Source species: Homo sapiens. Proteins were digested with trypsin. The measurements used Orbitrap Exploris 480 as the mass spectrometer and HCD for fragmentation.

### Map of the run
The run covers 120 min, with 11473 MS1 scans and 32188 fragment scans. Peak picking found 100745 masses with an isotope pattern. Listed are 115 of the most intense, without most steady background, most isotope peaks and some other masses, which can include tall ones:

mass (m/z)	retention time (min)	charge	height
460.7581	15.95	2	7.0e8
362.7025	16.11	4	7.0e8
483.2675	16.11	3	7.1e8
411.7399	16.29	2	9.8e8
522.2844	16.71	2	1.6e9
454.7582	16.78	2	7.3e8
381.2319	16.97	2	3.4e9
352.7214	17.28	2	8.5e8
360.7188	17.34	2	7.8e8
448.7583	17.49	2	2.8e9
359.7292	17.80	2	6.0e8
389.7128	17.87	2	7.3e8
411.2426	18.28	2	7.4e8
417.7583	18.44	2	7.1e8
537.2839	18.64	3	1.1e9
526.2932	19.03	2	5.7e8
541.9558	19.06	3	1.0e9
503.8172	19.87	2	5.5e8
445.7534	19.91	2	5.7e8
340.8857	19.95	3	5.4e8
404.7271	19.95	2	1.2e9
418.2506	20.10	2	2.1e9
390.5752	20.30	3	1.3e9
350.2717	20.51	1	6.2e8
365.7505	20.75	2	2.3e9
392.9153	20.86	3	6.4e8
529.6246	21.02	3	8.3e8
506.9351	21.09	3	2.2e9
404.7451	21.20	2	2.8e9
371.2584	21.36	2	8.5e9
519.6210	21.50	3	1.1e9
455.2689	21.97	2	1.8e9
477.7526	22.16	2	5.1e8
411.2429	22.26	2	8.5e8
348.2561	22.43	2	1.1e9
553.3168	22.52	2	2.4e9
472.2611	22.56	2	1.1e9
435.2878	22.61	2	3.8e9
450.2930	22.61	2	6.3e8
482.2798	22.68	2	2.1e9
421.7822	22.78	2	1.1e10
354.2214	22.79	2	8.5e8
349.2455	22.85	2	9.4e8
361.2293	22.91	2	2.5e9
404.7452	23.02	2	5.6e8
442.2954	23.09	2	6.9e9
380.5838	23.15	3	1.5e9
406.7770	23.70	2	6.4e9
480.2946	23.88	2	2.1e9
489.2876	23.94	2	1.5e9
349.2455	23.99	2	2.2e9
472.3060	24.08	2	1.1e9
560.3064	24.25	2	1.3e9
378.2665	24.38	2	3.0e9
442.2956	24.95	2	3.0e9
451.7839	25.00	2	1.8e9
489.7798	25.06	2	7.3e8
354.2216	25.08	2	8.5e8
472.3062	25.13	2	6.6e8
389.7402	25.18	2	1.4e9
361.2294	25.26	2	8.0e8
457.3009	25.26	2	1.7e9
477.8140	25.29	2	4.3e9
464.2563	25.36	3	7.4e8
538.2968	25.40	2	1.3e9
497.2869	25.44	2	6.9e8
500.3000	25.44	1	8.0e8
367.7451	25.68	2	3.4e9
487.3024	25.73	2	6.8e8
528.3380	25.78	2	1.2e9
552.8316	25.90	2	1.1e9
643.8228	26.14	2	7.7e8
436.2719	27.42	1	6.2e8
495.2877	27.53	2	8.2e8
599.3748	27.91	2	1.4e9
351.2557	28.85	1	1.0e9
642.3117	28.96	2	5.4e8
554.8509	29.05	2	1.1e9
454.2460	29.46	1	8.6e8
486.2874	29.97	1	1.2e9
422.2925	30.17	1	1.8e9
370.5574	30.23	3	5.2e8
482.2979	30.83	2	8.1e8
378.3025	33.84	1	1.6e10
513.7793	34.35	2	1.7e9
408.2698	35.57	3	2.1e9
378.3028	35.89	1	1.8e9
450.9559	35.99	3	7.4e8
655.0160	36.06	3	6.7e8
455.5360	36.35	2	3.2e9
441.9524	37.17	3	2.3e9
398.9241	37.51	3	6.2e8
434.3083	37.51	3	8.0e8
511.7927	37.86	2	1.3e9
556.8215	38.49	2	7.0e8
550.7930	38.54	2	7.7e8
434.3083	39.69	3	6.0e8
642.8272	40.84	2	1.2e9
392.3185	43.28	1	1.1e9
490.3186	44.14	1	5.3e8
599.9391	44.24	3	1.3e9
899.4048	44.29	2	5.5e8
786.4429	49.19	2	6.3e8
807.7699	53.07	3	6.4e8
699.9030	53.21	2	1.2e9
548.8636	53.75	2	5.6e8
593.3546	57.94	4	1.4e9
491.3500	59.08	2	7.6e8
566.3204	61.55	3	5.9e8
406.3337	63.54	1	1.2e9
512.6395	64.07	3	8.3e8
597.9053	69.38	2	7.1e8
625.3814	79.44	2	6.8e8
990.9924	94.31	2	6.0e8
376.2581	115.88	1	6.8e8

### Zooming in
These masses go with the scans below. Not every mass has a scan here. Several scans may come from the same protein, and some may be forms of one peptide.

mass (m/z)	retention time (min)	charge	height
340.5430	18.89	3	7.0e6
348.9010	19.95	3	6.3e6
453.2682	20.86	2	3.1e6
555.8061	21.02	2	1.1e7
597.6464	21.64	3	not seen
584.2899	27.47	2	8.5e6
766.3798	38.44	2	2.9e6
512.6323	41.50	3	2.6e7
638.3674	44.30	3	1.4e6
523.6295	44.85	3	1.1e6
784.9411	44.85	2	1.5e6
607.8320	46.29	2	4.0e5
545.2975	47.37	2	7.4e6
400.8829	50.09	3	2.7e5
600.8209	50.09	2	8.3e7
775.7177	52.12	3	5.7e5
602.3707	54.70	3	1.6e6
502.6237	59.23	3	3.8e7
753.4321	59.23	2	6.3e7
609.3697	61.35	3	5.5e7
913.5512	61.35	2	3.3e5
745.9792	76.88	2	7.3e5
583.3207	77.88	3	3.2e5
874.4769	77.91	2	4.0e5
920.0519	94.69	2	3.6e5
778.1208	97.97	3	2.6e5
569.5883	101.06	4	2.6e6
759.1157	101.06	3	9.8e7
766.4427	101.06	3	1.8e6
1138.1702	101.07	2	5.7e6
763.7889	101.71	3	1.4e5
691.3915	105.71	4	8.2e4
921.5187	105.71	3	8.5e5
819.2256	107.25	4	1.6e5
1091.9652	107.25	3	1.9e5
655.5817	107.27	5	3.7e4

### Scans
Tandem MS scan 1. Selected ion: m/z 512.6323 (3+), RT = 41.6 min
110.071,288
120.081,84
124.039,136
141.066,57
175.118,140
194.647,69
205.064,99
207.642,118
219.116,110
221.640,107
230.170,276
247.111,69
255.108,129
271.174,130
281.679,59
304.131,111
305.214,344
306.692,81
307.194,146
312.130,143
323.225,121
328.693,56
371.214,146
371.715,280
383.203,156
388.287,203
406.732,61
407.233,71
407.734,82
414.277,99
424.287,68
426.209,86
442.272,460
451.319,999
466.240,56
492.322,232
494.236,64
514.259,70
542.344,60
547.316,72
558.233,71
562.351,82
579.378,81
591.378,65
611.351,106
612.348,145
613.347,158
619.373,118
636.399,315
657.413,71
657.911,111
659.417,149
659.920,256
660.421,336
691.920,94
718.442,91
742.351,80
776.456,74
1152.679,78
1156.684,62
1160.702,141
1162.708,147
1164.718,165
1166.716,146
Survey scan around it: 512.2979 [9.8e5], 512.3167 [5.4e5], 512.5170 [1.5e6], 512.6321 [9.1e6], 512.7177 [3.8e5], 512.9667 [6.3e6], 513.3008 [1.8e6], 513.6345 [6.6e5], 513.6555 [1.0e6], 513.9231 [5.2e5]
Peaks accounted for:
451.319  y1 +K[+304.2071]
611.351  y2 +C[+57.0215]
442.272  b1 +[+304.2071]-H
221.640  b1++
271.174  b2++ +V
306.692  b3++ +A
371.214  b4++ +E
406.732  b5++ +A
414.277  a1
110.071  imm(H)
305.214  intact tag
Proposed peptide: [+304.2071]-HVAEAIC[+57.0215]K[+304.2071]
Confidence: 99%
Protein: Apolipoprotein B-100 (APOB, P04114)

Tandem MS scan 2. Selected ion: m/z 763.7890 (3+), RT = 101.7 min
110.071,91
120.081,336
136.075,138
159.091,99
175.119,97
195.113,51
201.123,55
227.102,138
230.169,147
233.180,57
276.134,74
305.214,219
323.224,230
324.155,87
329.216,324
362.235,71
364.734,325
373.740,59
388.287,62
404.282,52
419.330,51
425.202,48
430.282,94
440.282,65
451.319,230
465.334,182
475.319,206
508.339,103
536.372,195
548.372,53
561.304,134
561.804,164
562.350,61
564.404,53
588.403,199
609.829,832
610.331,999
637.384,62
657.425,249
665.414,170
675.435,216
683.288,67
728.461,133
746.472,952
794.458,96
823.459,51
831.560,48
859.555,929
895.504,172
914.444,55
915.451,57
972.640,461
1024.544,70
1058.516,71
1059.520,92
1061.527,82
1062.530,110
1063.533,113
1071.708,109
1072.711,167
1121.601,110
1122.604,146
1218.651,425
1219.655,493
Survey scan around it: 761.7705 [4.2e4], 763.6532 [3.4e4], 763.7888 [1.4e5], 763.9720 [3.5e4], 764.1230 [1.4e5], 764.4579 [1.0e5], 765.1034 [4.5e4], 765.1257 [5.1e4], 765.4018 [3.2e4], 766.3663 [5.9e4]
Peaks accounted for:
451.319  y1 +K[+304.2071]
665.414  y3 +E[+14.0157]A
794.458  y4 +E
895.504  y5 +T
1024.544  y6 +E
1121.601  y7 +P
561.304  y7++
1218.651  y8 +P
609.829  y8++
362.235  b1 +[+304.2071]-G
475.319  b2 +I
588.403  b3 +I
675.435  b4 +S
746.472  b5 +A
859.555  b6 +L
972.640  b7 +L
1071.708  b8 +V
657.425  b4-H2O
728.461  b5-H2O
831.560  a6
195.113  internal PP
201.123  internal IS
227.102  internal PE
324.155  internal PPE
425.202  internal PPET
305.214  intact tag
561.804  y7++ isotope
610.331  y8++ isotope
1122.604  y7 isotope
1219.655  y8 isotope
Proposed peptide: [+304.2071]-GIISALLVPPETEE[+14.0157]AK[+304.2071]
Confidence: 25%
Protein: Apolipoprotein B-100 (APOB, P04114), if the peptide is right

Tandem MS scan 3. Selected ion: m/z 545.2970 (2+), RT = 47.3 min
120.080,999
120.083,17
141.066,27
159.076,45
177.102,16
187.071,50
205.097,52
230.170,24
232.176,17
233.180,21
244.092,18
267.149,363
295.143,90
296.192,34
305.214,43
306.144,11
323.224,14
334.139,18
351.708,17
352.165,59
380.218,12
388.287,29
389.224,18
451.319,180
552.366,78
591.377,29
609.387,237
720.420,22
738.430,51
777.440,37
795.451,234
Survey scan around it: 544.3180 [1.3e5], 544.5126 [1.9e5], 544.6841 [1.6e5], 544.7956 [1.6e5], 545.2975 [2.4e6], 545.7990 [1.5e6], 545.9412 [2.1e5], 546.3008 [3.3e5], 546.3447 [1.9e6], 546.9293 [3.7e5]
Peaks accounted for:
451.319  y1 +K[+304.2071]
552.366  y2 +T
609.387  y3 +G
738.430  y4 +E
795.451  y5 +G
295.143  b2 +FF
352.165  b3 +G
591.377  y3-H2O
720.420  y4-H2O
777.440  y5-H2O
389.224  y5-H2O++
267.149  a2
141.066  internal GT-H2O
159.076  internal GT
177.102  internal FG-CO
187.071  internal GE
205.097  internal FG
244.092  internal GEG
334.139  internal FGE
120.080  imm(F)
305.214  intact tag
Proposed peptide: FFGEGTK[+304.2071]
Confidence: 99%
Protein: Apolipoprotein B-100 (APOB, P04114)

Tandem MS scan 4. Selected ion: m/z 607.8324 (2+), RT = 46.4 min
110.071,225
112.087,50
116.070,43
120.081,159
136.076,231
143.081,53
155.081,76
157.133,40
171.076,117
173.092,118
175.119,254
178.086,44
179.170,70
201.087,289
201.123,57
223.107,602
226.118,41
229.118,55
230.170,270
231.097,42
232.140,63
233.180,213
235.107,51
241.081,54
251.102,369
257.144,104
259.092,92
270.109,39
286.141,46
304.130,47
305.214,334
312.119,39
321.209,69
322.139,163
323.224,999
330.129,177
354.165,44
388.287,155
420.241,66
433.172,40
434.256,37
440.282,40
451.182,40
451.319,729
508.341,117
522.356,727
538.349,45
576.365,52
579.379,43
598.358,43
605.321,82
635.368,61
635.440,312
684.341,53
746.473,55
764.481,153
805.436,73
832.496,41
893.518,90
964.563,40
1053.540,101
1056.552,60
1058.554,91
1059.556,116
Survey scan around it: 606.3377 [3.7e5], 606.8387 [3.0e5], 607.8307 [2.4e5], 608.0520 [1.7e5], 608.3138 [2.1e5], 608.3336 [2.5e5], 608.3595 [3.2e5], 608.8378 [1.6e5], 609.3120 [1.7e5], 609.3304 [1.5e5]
Peaks accounted for:
451.319  y1 +K[+304.2071]
522.356  y2 +A
635.440  y3 +L
764.481  y4 +E
893.518  y5 +E
964.563  y6 +A
251.102  b2 +SY
322.139  b3 +A
451.182  b4 +E
746.473  y4-H2O
304.130  b3-H2O
433.172  b4-H2O
223.107  a2
312.119  internal AEE-H2O
330.129  internal AEE
136.076  imm(Y)
305.214  intact tag
Proposed peptide: SYAEELAK[+304.2071]
Confidence: 99%
Protein: Very-long-chain 3-oxoacyl-CoA reductase (HSD17B12, Q53GQ0)

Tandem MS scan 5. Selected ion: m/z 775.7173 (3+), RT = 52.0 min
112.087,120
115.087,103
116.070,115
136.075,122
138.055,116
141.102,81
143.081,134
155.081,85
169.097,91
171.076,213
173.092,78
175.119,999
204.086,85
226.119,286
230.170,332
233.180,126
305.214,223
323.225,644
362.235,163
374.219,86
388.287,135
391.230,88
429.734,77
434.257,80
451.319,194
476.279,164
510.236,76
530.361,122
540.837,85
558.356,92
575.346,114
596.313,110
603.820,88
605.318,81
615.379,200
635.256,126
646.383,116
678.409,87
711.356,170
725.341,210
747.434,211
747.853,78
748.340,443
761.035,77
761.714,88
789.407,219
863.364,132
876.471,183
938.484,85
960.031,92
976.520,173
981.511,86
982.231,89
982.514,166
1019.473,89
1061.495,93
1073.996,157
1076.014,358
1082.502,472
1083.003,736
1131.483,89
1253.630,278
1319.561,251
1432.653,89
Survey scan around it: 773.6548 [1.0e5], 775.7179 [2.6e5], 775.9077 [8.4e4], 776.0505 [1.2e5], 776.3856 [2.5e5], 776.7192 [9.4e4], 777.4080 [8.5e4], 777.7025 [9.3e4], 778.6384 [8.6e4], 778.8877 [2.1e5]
Peaks accounted for:
175.119  y1 +R
635.256  y5
748.340  y6 +L
863.364  y7 +D
1019.473  y8 +R
510.236  y8++
725.341  y12++
362.235  b1 +[+304.2071]-G
476.279  b2 +N
575.346  b3 +V
646.383  b4 +A
747.434  b5 +T
876.471  b6 +E
789.407  b12++
938.484  b15++ +LGQ
1076.014  b17++ +C[+57.0215]D
1131.483  y9-NH3
1319.561  y11-NH3
1432.653  y12-NH3
112.087  imm(R-NH3)
305.214  intact tag
Proposed peptide: [+304.2071]-GNVATEISTERDLGQC[+57.0215]DR
Confidence: 99%
Protein: Apolipoprotein B-100 (APOB, P04114)

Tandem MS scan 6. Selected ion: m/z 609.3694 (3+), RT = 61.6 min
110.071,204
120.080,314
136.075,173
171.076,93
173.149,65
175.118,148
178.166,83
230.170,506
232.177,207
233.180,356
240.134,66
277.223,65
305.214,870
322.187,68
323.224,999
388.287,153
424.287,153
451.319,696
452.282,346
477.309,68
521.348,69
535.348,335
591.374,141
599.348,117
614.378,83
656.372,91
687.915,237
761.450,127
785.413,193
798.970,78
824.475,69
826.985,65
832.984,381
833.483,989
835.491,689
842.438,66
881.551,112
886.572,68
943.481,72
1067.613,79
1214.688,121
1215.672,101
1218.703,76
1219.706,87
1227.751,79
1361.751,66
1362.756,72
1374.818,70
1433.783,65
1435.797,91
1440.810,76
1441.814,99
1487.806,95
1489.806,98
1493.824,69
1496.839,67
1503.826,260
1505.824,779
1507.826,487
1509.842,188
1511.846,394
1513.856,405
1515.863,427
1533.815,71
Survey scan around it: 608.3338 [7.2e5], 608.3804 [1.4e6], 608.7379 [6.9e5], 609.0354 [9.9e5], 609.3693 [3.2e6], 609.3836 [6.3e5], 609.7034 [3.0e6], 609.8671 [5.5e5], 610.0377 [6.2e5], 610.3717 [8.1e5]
Peaks accounted for:
451.319  y1 +K[+304.2071]
521.348  y4++ +GTK[+304.2071]
1227.751  y6 +GE
614.378  y6++
1374.818  y7 +F
687.915  y7++
452.282  b1 +[+304.2071]-F
599.348  b2 +F
656.372  b3 +G
785.413  b4 +E
842.438  b5 +G
943.481  b6 +T
424.287  a1
120.080  imm(F)
305.214  intact tag
Proposed peptide: [+304.2071]-FFGEGTK[+304.2071]K[+304.2071]
Confidence: 99%
Protein: Apolipoprotein B-100 (APOB, P04114)

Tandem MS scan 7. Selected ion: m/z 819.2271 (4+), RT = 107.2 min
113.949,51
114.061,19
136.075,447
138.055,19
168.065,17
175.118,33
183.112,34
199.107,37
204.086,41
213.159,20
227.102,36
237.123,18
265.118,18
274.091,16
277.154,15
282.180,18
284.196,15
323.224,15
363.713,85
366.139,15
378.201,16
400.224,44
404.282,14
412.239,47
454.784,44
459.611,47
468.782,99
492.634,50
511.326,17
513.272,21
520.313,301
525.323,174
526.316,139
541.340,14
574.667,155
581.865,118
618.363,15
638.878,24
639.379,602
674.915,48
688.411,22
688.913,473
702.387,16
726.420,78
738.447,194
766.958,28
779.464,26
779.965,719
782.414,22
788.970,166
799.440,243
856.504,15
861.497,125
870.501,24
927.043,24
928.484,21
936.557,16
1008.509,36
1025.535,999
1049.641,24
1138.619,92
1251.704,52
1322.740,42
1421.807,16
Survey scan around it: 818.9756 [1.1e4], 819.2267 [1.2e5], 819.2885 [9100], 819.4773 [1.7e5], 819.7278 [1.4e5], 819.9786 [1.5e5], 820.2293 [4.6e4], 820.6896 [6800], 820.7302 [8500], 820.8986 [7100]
Peaks accounted for:
175.118  y1 +R
702.387  y6
799.440  y7 +P
400.224  y7++
928.484  y8 +E
1025.535  y9 +P
513.272  y9++
1138.619  y10 +I
1251.704  y11 +L
1322.740  y12 +A
1421.807  y13 +V
404.282  b1 +[+304.2071]-V
541.340  b2 +H
726.420  b4 +AN
363.713  b4++
412.239  b5++ +P
936.557  b6 +L
468.782  b6++
1049.641  b7 +L
525.323  b7++
581.865  b8++ +I
639.379  b9++ +D
688.913  b10++ +V
738.447  b11++ +V
788.970  b12++ +T
870.501  b13++ +Y
927.043  b14++ +L
782.414  y7-NH3
1008.509  y9-NH3
779.965  b12-H2O++
861.497  b13-H2O++
199.107  internal PE-CO
213.159  internal LV
227.102  internal PE
237.123  internal TY-CO
265.118  internal TY
277.154  internal YL
284.196  internal LVA
378.201  internal TYL
136.075  imm(Y)
Proposed peptide: [+304.2071]-VHANPLLIDVVTYLVALIPEPSAQQLR
Confidence: 99%
Protein: Apolipoprotein B-100 (APOB, P04114)

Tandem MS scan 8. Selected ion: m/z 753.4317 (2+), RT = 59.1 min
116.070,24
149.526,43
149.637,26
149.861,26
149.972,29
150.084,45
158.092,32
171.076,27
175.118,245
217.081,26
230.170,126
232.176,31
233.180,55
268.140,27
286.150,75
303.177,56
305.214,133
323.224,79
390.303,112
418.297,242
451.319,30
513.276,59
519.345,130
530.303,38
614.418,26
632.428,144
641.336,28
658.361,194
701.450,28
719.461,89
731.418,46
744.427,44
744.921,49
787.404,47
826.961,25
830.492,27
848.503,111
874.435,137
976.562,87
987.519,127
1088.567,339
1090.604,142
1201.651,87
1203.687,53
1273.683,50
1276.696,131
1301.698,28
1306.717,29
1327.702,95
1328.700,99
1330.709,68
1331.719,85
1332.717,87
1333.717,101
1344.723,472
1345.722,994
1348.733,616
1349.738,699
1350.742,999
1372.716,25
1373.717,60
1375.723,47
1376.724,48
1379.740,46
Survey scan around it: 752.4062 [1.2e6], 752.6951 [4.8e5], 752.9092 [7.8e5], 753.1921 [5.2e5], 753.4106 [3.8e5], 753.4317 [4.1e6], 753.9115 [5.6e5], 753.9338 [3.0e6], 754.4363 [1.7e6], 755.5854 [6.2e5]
Peaks accounted for:
175.118  y1 +R
303.177  y2 +Q
530.303  y4 +NI
658.361  y5 +Q
787.404  y6 +E
874.435  y7 +S
987.519  y8 +I
1088.567  y9 +T
418.297  b1 +[+304.2071]-L
519.345  b2 +T
632.428  b3 +I
719.461  b4 +S
848.503  b5 +E
976.562  b6 +Q
1090.604  b7 +N
1203.687  b8 +I
158.092  y1-NH3
286.150  y2-NH3
513.276  y4-NH3
641.336  y5-NH3
614.418  b3-H2O
701.450  b4-H2O
830.492  b5-H2O
390.303  a1
744.427  precursor-H2O++
744.921  precursor-NH3++
305.214  intact tag
Proposed peptide: [+304.2071]-LTISEQNIQR
Confidence: 99%
Protein: Apolipoprotein B-100 (APOB, P04114)

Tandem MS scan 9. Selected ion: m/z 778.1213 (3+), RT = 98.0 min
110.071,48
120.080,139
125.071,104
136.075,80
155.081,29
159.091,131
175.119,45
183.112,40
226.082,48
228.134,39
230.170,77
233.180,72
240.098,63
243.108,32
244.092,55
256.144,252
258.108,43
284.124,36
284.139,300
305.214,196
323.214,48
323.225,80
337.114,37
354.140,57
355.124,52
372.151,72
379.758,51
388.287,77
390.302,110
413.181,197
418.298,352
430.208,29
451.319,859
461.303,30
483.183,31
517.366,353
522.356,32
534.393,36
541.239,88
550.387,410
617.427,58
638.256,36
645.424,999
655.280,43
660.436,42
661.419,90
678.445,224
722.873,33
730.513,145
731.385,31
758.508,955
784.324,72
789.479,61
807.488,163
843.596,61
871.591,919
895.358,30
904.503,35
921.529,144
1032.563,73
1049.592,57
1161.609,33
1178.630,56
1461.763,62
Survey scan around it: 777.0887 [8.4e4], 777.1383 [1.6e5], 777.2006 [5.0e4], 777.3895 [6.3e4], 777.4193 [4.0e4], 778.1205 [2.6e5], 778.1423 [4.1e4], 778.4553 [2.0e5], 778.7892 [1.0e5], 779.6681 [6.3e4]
Peaks accounted for:
451.319  y1 +K[+304.2071]
550.387  y2 +V
678.445  y3 +Q
807.488  y4 +E
921.529  y5 +N
1049.592  y6 +Q
1178.630  y7 +E
1461.763  y9 +PW
731.385  y9++
418.298  b1 +[+304.2071]-I
517.366  b2 +V
645.424  b3 +Q
758.508  b4 +I
871.591  b5 +L
660.436  y3-H2O
661.419  y3-NH3
789.479  y4-H2O
904.503  y5-NH3
1032.563  y6-NH3
1161.609  y7-NH3
722.873  y9-NH3++
390.302  a1
617.427  a3
730.513  a4
843.596  a5
226.082  internal NE-H2O
228.134  internal VQ
240.098  internal EQ-H2O
243.108  internal QN
244.092  internal NE
256.144  internal PW-CO
258.108  internal EQ
284.139  internal PW
354.140  internal EQN-H2O
372.151  internal EQN
413.181  internal PWE
541.239  internal PWEQ
655.280  internal PWEQN
784.324  internal PWEQNE
159.091  imm(W)
305.214  intact tag
Proposed peptide: [+304.2071]-IVQILPWEQNEQVK[+304.2071]
Confidence: 99%
Protein: Apolipoprotein B-100 (APOB, P04114)

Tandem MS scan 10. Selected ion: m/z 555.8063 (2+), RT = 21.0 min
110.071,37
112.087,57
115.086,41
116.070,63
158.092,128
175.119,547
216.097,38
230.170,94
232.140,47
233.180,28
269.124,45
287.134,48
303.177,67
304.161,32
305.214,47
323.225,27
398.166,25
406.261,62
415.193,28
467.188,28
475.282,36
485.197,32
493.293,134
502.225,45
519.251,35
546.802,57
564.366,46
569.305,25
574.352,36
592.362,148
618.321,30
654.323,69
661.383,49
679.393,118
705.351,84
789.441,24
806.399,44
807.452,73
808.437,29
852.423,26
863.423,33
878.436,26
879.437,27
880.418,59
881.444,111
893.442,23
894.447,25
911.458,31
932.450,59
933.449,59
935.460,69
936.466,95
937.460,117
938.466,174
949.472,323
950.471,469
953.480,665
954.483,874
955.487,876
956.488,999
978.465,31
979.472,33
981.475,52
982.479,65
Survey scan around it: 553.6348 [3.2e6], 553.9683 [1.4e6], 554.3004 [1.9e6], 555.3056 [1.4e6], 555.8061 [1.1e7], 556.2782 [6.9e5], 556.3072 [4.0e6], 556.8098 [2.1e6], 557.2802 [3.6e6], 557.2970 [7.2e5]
Peaks accounted for:
175.119  y1 +R
304.161  y2 +Q[+0.9840]
519.251  y4 +SQ
618.321  y5 +V
705.351  y6 +S
406.261  b1 +[+304.2071]-T
493.293  b2 +S
592.362  b3 +V
679.393  b4 +S
807.452  b5 +Q
158.092  y1-NH3
287.134  y2-NH3
415.193  y3-NH3
502.225  y4-NH3
475.282  b2-H2O
574.352  b3-H2O
661.383  b4-H2O
789.441  b5-H2O
564.366  a3
546.802  precursor-H2O++
112.087  imm(R-NH3)
305.214  intact tag
Proposed peptide: [+304.2071]-TSVSQQ[+0.9840]R
Confidence: 99%
Protein: Lysyl oxidase homolog 1 (LOXL1, Q08397)

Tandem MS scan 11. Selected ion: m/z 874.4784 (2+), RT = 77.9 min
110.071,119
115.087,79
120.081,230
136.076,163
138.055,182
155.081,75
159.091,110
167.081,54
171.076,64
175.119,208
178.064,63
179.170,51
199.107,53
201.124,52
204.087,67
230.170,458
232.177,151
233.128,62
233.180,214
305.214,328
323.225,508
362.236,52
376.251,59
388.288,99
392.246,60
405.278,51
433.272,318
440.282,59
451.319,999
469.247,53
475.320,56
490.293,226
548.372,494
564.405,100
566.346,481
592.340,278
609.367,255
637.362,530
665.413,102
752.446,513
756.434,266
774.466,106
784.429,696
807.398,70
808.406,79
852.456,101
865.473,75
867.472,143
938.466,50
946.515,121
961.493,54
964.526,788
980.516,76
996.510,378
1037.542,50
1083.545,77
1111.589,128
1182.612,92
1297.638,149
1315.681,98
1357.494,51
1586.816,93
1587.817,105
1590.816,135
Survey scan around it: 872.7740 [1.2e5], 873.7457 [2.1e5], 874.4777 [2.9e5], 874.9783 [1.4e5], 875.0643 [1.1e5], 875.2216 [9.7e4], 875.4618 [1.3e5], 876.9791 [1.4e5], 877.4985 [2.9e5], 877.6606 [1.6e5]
Peaks accounted for:
451.319  y1 +K[+304.2071]
566.346  y2 +N[+0.9840]
665.413  y3 +V
752.446  y4 +S
867.472  y5 +D
964.526  y6 +P
1111.589  y7 +F
1315.681  y9 +GF
433.272  b1 +[+304.2071]-Q
490.293  b2 +G
637.362  b3 +F
784.429  b4 +F
996.510  b6 +PD
1083.545  b7 +S
1182.612  b8 +V
1297.638  b9 +N[+0.9840]
946.515  y6-H2O
405.278  a1
609.367  a3
756.434  a4
865.473  precursor-H2O++
120.081  imm(F)
305.214  intact tag
Proposed peptide: [+304.2071]-QGFFPDSVN[+0.9840]K[+304.2071]
Confidence: 99%
Protein: Apolipoprotein B-100 (APOB, P04114)

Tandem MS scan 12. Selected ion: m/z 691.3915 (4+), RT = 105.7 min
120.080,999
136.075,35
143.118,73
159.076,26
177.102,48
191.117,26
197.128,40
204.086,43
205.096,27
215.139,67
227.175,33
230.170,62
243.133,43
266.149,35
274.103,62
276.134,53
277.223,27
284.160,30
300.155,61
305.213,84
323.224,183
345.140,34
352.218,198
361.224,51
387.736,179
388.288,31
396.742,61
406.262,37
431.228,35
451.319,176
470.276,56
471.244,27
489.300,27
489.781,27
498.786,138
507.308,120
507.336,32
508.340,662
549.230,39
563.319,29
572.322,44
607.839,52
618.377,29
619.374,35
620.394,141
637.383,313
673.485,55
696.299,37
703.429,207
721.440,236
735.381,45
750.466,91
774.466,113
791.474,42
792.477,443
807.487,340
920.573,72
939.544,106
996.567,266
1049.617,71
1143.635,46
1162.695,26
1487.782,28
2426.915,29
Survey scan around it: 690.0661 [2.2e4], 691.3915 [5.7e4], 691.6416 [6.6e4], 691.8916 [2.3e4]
Peaks accounted for:
451.319  y1 +K[+304.2071]
508.340  y2 +G
637.383  y3 +E
750.466  y4 +L
807.487  y5 +G
920.573  y6 +I
1049.617  y7 +E
1162.695  y8 +I
406.262  b1 +[+304.2071]-T
507.308  b2 +T
620.394  b3 +L
721.440  b4 +T
792.477  b5 +A
939.544  b6 +F
996.567  b7 +G
1143.635  b8 +F
619.374  y3-H2O
489.300  b2-H2O
703.429  b4-H2O
774.466  b5-H2O
159.076  internal AS
177.102  internal FG-CO
197.128  internal TL-H2O
205.096  internal FG
215.139  internal TL
227.175  internal LI
243.133  internal IE
274.103  internal SAD
276.134  internal AFG
300.155  internal ADL
345.140  internal ASAD
471.244  internal DLIE
120.080  imm(F)
305.213  intact tag
Proposed peptide: [+304.2071]-TTLTAFGFASADLIEIGLEGK[+304.2071]
Confidence: 99%
Protein: Apolipoprotein B-100 (APOB, P04114)

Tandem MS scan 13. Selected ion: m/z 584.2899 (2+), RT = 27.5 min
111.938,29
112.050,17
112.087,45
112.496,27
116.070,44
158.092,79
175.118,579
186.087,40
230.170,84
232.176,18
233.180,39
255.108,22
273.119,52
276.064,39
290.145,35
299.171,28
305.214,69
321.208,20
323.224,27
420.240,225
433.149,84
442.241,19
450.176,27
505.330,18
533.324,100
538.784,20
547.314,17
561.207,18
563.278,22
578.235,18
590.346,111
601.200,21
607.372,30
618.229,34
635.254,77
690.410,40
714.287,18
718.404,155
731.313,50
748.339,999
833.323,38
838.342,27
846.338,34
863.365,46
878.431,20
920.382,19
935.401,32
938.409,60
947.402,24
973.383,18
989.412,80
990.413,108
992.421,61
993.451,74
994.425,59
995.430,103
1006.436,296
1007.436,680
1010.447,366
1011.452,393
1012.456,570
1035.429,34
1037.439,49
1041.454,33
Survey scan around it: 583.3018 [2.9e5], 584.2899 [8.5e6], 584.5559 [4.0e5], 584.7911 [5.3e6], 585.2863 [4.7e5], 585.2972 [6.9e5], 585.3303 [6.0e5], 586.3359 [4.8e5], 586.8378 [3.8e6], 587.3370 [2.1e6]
Compared with scan 5, this peptide measures about 1157.56 Da lighter. The peaks in common include that scan's y1, y5 and y6.
Peaks accounted for:
175.118  y1 +R
290.145  y2 +D
450.176  y3 +C[+57.0215]
578.235  y4 +Q
635.254  y5 +G
748.339  y6 +L
420.240  b1 +[+304.2071]-D
533.324  b2 +L
590.346  b3 +G
718.404  b4 +Q
878.431  b5 +C[+57.0215]
993.451  b6 +D
158.092  y1-NH3
273.119  y2-NH3
433.149  y3-NH3
561.207  y4-NH3
618.229  y5-NH3
731.313  y6-NH3
505.330  a2
690.410  a4
186.087  internal GQ
276.064  internal C[+57.0215]D
299.171  internal LGQ
112.087  imm(R-NH3)
305.214  intact tag
Proposed peptide: [+304.2071]-DLGQC[+57.0215]DR
Confidence: 99%
Protein: Apolipoprotein B-100 (APOB, P04114)

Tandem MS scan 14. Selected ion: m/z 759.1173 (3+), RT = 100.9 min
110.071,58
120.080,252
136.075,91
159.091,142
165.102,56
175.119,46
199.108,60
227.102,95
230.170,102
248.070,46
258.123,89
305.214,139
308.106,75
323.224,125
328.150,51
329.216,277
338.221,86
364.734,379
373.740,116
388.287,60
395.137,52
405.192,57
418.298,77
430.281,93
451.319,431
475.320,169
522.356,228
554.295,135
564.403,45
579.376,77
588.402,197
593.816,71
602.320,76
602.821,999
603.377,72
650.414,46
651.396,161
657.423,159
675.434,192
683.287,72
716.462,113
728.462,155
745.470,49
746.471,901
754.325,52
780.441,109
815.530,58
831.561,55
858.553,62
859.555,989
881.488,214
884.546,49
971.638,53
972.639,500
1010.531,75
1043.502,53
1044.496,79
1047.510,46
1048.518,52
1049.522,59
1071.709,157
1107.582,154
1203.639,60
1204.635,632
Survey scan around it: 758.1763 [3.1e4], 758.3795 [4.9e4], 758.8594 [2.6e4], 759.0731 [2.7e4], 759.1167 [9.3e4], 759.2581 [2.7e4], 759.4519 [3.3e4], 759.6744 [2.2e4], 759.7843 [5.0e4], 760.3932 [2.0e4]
Peaks accounted for:
451.319  y1 +K[+304.2071]
522.356  y2 +A
651.396  y3 +E
780.441  y4 +E
881.488  y5 +T
1010.531  y6 +E
1107.582  y7 +P
554.295  y7++
1204.635  y8 +P
602.821  y8++
475.320  b2 +[+304.2071]-GI
588.402  b3 +I
675.434  b4 +S
746.471  b5 +A
859.555  b6 +L
972.639  b7 +L
1071.709  b8 +V
593.816  y8-H2O++
657.423  b4-H2O
728.462  b5-H2O
831.561  a6
199.108  internal PE-CO
227.102  internal PE
328.150  internal PET
683.287  internal PPETEE
305.214  intact tag
Proposed peptide: [+304.2071]-GIISALLVPPETEEAK[+304.2071]
Confidence: 99%
Protein: Apolipoprotein B-100 (APOB, P04114)

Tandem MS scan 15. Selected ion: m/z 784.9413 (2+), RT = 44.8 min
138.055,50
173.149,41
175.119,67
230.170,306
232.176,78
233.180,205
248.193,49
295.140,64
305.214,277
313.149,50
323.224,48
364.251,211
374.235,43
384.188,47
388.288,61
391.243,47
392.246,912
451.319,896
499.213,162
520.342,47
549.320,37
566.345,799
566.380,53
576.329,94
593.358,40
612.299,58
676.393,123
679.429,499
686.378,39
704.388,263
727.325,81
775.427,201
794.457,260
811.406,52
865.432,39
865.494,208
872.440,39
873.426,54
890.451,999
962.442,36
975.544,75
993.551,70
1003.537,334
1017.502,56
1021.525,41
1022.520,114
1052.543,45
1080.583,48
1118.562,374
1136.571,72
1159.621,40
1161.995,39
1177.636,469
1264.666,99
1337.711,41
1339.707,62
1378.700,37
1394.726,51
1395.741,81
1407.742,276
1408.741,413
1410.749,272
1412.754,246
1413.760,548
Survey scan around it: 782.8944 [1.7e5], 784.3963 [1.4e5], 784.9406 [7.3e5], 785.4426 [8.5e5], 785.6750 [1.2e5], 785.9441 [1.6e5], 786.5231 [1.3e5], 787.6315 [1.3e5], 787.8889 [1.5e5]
Peaks accounted for:
451.319  y1 +K[+304.2071]
566.345  y2 +N[+0.9840]
679.429  y3 +I
794.457  y4 +D
865.494  y5 +A
993.551  y6 +Q
1080.583  y7 +S
1177.636  y8 +P
392.246  b1 +[+304.2071]-S
576.329  b3 +PS
704.388  b4 +Q
775.427  b5 +A
890.451  b6 +D
1003.537  b7 +I
1118.562  b8 +N[+0.9840]
549.320  y2-NH3
975.544  y6-H2O
1159.621  y8-H2O
686.378  b4-H2O
872.440  b6-H2O
873.426  b6-NH3
364.251  a1
676.393  a4
295.140  internal PSQ-H2O
313.149  internal PSQ
384.188  internal PSQA
499.213  internal PSQAD
612.299  internal PSQADI
305.214  intact tag
Proposed peptide: [+304.2071]-SPSQADIN[+0.9840]K[+304.2071]
Confidence: 99%
Protein: Apolipoprotein B-100 (APOB, P04114)

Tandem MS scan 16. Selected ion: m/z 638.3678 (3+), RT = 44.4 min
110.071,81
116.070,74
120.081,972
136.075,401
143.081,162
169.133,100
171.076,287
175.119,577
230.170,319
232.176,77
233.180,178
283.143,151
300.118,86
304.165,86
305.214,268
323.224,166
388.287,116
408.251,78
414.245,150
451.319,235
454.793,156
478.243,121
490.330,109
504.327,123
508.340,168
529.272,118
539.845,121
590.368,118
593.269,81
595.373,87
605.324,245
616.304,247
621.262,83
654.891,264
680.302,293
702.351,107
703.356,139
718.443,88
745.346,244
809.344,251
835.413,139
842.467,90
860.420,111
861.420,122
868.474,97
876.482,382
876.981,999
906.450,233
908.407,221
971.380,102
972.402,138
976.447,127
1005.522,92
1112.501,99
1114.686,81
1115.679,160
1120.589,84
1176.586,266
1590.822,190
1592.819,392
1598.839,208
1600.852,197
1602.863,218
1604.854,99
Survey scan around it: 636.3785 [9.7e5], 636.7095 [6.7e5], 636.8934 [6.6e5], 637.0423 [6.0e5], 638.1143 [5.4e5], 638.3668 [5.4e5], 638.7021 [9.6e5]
Peaks accounted for:
175.119  y1 +R
605.324  y5
835.413  y7 +TE
906.450  y8 +A
1005.522  y9 +V
1176.586  y11 +GN
454.793  b3++ +[+304.2071]-K[+304.2071]GN
504.327  b4++ +V
539.845  b5++ +A
590.368  b6++ +T
654.891  b7++ +E
305.214  intact tag
Proposed peptide: [+304.2071]-K[+304.2071]GNVATEISTER
Confidence: 99%
Protein: Apolipoprotein B-100 (APOB, P04114)

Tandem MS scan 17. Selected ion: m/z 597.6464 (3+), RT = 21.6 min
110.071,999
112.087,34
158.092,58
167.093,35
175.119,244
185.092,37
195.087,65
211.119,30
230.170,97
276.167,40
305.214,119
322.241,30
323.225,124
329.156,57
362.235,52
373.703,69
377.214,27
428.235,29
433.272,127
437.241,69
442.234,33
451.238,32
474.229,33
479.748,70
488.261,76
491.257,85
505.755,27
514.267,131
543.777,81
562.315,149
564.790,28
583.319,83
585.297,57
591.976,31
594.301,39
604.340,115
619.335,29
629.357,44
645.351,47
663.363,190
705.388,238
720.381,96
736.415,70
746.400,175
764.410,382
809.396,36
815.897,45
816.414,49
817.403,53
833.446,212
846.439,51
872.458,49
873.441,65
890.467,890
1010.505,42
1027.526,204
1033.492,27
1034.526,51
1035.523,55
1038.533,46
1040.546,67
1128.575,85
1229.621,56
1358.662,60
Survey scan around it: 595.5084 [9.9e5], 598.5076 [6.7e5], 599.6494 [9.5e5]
Peaks accounted for:
175.119  y1 +R
276.167  y2 +T
377.214  y3 +T
491.257  y4 +N
604.340  y5 +I
705.388  y6 +T
833.446  y7 +Q
890.467  y8 +G
1027.526  y9 +H
514.267  y9++
1128.575  y10 +T
564.790  y10++
1229.621  y11 +T
1358.662  y12 +E
433.272  b1 +[+304.2071]-Q
562.315  b2 +E
663.363  b3 +T
764.410  b4 +T
451.238  b5++ +H
479.748  b6++ +G
543.777  b7++ +Q
594.301  b8++ +T
158.092  y1-NH3
474.229  y4-NH3
816.414  y7-NH3
872.458  y8-H2O
873.441  y8-NH3
1010.505  y9-NH3
505.755  y9-NH3++
645.351  b3-H2O
746.400  b4-H2O
442.234  b5-H2O++
585.297  b8-H2O++
736.415  a4
591.976  precursor-NH3+++
167.093  internal HG-CO
195.087  internal HG
110.071  imm(H)
112.087  imm(R-NH3)
305.214  intact tag
Proposed peptide: [+304.2071]-QETTHGQTINTTR
Confidence: 99%
Protein: Filaggrin-2 (FLG2, Q5D862), a common contaminant

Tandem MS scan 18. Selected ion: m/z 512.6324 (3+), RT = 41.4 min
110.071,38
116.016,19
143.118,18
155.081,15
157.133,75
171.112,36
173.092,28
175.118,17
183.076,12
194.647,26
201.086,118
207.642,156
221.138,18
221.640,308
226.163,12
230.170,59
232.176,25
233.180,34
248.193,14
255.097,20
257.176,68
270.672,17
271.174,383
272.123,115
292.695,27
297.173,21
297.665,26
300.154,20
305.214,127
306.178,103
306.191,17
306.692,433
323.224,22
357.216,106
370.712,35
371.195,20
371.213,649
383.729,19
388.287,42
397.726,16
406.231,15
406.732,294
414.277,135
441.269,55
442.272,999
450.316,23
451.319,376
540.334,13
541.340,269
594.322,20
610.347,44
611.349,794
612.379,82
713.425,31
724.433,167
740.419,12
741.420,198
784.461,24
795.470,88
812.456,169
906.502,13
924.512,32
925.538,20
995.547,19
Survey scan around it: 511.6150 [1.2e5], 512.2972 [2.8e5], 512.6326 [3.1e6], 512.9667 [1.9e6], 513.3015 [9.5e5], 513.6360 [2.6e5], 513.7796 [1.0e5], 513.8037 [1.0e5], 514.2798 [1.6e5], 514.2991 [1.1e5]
The same precursor as scan 1 and at about the same time. Recurring here: scan 1's b1, b1++, b2++, b3++, b4++, b5++, y1 and y2.
Peaks accounted for:
451.319  y1 +K[+304.2071]
226.163  y1++
611.349  y2 +C[+57.0215]
306.178  y2++
724.433  y3 +I
795.470  y4 +A
924.512  y5 +E
995.547  y6 +A
442.272  b1 +[+304.2071]-H
221.640  b1++
541.340  b2 +V
271.174  b2++
612.379  b3 +A
306.692  b3++
741.420  b4 +E
371.213  b4++
812.456  b5 +A
406.732  b5++
925.538  b6 +I
594.322  y2-NH3
297.665  y2-NH3++
906.502  y5-H2O
397.726  b5-H2O++
414.277  a1
713.425  a4
784.461  a5
143.118  internal VA-CO
171.112  internal VA
173.092  internal AE-CO
183.076  internal AE-H2O
201.086  internal AE
272.123  internal AEA
300.154  internal VAE
110.071  imm(H)
305.214  intact tag
Proposed peptide: [+304.2071]-HVAEAIC[+57.0215]K[+304.2071]
Confidence: 99%
Protein: Apolipoprotein B-100 (APOB, P04114)

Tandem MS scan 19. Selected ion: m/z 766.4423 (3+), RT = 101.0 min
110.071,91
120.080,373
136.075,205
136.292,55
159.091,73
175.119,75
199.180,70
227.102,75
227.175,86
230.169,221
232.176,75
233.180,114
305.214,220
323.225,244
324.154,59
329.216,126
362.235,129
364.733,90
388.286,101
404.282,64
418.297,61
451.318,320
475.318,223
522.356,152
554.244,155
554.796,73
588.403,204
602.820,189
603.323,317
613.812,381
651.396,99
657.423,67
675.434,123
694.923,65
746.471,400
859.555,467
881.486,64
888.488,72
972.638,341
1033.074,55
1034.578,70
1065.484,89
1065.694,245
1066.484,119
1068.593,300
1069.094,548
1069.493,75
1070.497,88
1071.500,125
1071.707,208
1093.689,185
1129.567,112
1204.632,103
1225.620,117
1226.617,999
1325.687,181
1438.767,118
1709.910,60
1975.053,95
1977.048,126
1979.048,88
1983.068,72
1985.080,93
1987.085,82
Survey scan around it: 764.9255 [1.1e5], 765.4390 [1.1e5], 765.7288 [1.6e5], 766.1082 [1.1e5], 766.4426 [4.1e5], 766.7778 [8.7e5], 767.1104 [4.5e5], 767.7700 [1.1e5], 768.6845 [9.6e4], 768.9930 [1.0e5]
Compared with scan 14, this peptide measures about 21.97 Da heavier. Shared peaks include that scan's b5, b6, b7, b8, y1, y2, y3 and y5. Moved by the same mass, divided by the ion's charge: that scan's y7 to 1129.567, y8 to 1226.617, y8++ to 613.812.
Peaks accounted for:
451.318  y1 +K[+304.2071]
522.356  y2 +A
651.396  y3 +E
881.486  y5 +TE
1129.567  y7 +PE[+21.9819]
1226.617  y8 +P
613.812  y8++
1325.687  y9 +V
1438.767  y10 +L
1709.910  y13 +SAL
362.235  b1 +[+304.2071]-G
475.318  b2 +I
588.403  b3 +I
675.434  b4 +S
746.471  b5 +A
859.555  b6 +L
972.638  b7 +L
1071.707  b8 +V
657.423  b4-H2O
199.180  internal II-CO
227.175  internal II
305.214  intact tag
Proposed peptide: [+304.2071]-GIISALLVPPETEEAK[+304.2071] with a sodium ion in place of a proton (+21.982 Da) (unlocalised)
Confidence: 90%
Protein: Apolipoprotein B-100 (APOB, P04114)

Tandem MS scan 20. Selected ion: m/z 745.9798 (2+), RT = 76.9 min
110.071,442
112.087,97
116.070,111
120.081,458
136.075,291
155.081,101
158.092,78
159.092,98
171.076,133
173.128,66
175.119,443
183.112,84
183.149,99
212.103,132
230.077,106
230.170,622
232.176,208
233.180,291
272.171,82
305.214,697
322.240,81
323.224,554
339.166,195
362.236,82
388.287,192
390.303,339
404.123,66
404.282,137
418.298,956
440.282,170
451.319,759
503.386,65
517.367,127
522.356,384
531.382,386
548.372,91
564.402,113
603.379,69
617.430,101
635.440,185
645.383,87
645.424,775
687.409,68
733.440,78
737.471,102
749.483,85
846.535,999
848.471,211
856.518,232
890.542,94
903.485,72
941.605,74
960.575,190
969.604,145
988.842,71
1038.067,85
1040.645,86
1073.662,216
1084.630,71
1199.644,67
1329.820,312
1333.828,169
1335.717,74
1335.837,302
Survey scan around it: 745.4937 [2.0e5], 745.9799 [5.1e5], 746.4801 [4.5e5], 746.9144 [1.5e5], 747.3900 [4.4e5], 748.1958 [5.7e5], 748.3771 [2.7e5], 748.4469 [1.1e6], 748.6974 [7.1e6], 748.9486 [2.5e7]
Peaks accounted for:
451.319  y1 +K[+304.2071]
522.356  y2 +A
635.440  y3 +I
749.483  y4 +N
846.535  y5 +P
960.575  y6 +N
1073.662  y7 +L
418.298  b1 +[+304.2071]-L
531.382  b2 +L
645.424  b3 +N
856.518  b5 +PN
969.604  b6 +I
1040.645  b7 +A
390.303  a1
503.386  a2
617.430  a3
941.605  a6
737.471  precursor-NH3++
212.103  internal NP
305.214  intact tag
Proposed peptide: [+304.2071]-LLNPNIAK[+304.2071]
Confidence: 99%
Protein: Uridine phosphorylase 1 (UPP1, Q16831)

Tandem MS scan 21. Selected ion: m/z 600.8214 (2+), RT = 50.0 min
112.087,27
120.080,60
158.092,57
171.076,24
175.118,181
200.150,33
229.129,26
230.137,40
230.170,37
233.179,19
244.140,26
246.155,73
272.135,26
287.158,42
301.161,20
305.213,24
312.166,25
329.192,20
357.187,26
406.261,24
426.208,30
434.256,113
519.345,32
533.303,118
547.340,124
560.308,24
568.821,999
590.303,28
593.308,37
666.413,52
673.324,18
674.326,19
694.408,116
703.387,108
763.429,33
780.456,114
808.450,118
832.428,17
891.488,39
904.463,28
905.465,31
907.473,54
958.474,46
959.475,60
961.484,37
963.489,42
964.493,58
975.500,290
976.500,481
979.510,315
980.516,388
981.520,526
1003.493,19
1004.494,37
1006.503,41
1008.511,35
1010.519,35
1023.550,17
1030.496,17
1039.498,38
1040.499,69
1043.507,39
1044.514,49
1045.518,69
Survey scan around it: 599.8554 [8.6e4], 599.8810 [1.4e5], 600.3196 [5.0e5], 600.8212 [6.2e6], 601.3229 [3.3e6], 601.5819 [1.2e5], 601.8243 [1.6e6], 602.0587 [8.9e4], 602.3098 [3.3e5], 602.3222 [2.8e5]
Peaks accounted for:
175.118  y1 +R
246.155  y2 +A
434.256  b1 +[+304.2071]-E
547.340  b2 +I
694.408  b3 +F
808.450  b4 +N
158.092  y1-NH3
229.129  y2-NH3
329.192  y3-CH4SO
590.303  y5-CH4SO
703.387  y6-CH4SO
891.488  b5-CH4SO
1008.511  b6-H2O
406.261  a1
519.345  a2
666.413  a3
780.456  a4
568.821  precursor-CH4SO++
112.087  imm(R-NH3)
120.080  imm(F)
305.213  intact tag
Proposed peptide: [+304.2071]-EIFNM[+15.9949]AR
Confidence: 99%
Protein: Apolipoprotein B-100 (APOB, P04114)

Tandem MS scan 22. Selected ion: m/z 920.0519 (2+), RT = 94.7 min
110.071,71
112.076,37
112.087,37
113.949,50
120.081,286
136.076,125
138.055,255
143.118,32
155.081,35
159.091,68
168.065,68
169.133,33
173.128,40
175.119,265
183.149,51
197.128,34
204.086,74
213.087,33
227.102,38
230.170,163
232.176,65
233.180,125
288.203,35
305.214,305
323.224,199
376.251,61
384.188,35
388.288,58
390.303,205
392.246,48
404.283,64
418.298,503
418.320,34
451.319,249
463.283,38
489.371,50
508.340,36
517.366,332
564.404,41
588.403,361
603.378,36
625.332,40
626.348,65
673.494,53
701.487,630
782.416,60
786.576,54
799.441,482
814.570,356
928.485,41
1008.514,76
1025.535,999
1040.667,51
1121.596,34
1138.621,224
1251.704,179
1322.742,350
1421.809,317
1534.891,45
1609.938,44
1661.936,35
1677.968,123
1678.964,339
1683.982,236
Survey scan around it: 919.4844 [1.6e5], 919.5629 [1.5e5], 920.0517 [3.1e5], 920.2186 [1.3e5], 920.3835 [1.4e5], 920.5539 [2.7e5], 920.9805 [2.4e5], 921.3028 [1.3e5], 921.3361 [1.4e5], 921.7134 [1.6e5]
Compared with scan 7, the neutral mass is about 1434.79 Da lighter. Shared peaks include scan 7's y1, y7, y8, y9, y10, y11, y12 and y13.
Peaks accounted for:
175.119  y1 +R
288.203  y2 +L
799.441  y7
928.485  y8 +E
1025.535  y9 +P
1138.621  y10 +I
1251.704  y11 +L
1322.742  y12 +A
1421.809  y13 +V
418.298  b1 +[+304.2071]-L
517.366  b2 +V
588.403  b3 +A
701.487  b4 +L
814.570  b5 +I
1040.667  b7 +PE
782.416  y7-NH3
1008.514  y9-NH3
1121.596  y10-NH3
1534.891  b12-NH3
390.303  a1
489.371  a2
673.494  a4
786.576  a5
227.102  internal PE
384.188  internal PSAQ
625.332  internal PSAQQL
112.087  imm(R-NH3)
305.214  intact tag
Proposed peptide: [+304.2071]-LVALIPEPSAQQLR
Confidence: 99%
Protein: Apolipoprotein B-100 (APOB, P04114)

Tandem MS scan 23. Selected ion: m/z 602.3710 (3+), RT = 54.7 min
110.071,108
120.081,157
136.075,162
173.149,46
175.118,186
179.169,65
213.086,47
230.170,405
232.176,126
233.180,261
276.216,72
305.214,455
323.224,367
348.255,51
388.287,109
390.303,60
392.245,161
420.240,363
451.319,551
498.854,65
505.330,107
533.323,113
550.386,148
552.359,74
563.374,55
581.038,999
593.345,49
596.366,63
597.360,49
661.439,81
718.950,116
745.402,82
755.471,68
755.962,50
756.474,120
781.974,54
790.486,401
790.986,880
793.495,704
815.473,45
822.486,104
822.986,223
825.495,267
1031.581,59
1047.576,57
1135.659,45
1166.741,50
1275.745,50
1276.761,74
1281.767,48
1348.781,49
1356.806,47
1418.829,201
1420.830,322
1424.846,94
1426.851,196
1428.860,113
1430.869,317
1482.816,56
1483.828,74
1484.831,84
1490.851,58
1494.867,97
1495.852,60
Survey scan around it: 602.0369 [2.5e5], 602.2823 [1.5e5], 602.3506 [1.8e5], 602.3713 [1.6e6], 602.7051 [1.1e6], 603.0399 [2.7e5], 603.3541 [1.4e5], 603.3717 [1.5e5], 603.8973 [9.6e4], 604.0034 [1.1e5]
Peaks accounted for:
451.319  y1 +K[+304.2071]
498.854  y3++ +K[+304.2071]L
563.374  y4++ +E
420.240  b1 +[+304.2071]-D
533.323  b2 +L
745.402  b4-CH4SO
392.245  a1
505.330  a2
581.038  precursor-CH4SO+++
596.366  precursor-H2O+++
305.214  intact tag
Proposed peptide: [+304.2071]-DLM[+15.9949]EK[+304.2071]LK[+304.2071]
Confidence: 75%
Protein: Nicastrin (NCSTN, Q92542), if the peptide is right

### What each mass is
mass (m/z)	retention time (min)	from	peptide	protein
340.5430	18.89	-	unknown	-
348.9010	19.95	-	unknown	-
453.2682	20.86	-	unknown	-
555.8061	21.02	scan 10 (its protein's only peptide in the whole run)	[+304.2071]-TSVSQQ[+0.9840]R	LOXL1 (rests on one peptide)
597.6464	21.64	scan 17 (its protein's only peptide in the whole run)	[+304.2071]-QETTHGQTINTTR	FLG2, a contaminant (rests on one peptide)
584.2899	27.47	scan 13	[+304.2071]-DLGQC[+57.0215]DR	APOB
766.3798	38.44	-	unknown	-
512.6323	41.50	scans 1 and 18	[+304.2071]-HVAEAIC[+57.0215]K[+304.2071]	APOB
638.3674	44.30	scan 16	[+304.2071]-K[+304.2071]GNVATEISTER	APOB
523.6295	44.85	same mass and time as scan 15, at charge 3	[+304.2071]-SPSQADIN[+0.9840]K[+304.2071]	APOB
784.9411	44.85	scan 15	[+304.2071]-SPSQADIN[+0.9840]K[+304.2071]	APOB
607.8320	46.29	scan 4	SYAEELAK[+304.2071]	HSD17B12
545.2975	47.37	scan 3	FFGEGTK[+304.2071]	APOB
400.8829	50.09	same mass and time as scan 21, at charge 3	[+304.2071]-EIFNM[+15.9949]AR	APOB
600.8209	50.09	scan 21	[+304.2071]-EIFNM[+15.9949]AR	APOB
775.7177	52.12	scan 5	[+304.2071]-GNVATEISTERDLGQC[+57.0215]DR	APOB
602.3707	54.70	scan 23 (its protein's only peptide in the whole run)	[+304.2071]-DLM[+15.9949]EK[+304.2071]LK[+304.2071] (uncertain)	NCSTN, if the peptide is right (rests on one peptide)
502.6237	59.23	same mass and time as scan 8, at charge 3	[+304.2071]-LTISEQNIQR	APOB
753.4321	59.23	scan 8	[+304.2071]-LTISEQNIQR	APOB
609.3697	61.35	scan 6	[+304.2071]-FFGEGTK[+304.2071]K[+304.2071]	APOB
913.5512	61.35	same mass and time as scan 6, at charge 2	[+304.2071]-FFGEGTK[+304.2071]K[+304.2071]	APOB
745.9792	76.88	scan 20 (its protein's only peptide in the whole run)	[+304.2071]-LLNPNIAK[+304.2071]	UPP1 (rests on one peptide)
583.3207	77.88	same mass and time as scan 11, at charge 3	[+304.2071]-QGFFPDSVN[+0.9840]K[+304.2071]	APOB
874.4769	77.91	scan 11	[+304.2071]-QGFFPDSVN[+0.9840]K[+304.2071]	APOB
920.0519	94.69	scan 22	[+304.2071]-LVALIPEPSAQQLR	APOB
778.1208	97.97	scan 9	[+304.2071]-IVQILPWEQNEQVK[+304.2071]	APOB
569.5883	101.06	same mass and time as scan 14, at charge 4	[+304.2071]-GIISALLVPPETEEAK[+304.2071]	APOB
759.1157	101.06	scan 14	[+304.2071]-GIISALLVPPETEEAK[+304.2071]	APOB
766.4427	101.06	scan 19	[+304.2071]-GIISALLVPPETEEAK[+304.2071] with a sodium ion in place of a proton (+21.982 Da) (unlocalised)	APOB
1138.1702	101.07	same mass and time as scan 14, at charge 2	[+304.2071]-GIISALLVPPETEEAK[+304.2071]	APOB
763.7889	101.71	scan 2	[+304.2071]-GIISALLVPPETEE[+14.0157]AK[+304.2071] (only a guess)	APOB, if the peptide is right
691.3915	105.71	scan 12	[+304.2071]-TTLTAFGFASADLIEIGLEGK[+304.2071]	APOB
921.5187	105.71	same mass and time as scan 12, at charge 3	[+304.2071]-TTLTAFGFASADLIEIGLEGK[+304.2071]	APOB
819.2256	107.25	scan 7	[+304.2071]-VHANPLLIDVVTYLVALIPEPSAQQLR	APOB
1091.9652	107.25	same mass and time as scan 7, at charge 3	[+304.2071]-VHANPLLIDVVTYLVALIPEPSAQQLR	APOB
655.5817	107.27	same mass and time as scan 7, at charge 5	[+304.2071]-VHANPLLIDVVTYLVALIPEPSAQQLR	APOB

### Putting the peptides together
- Scans 1, 3, 5, 6, 7, 8, 9, 11, 12, 13, 14, 15, 16, 18, 19, 21 and 22: 15 peptides of Apolipoprotein B-100 (APOB, P04114). These scans cover residues 159-174, 196-214, 255-262, 298-305, 335-344, 401-434, 568-590, 675-695 and 708-717 of its 4563 residues. Scan 2 may belong here too.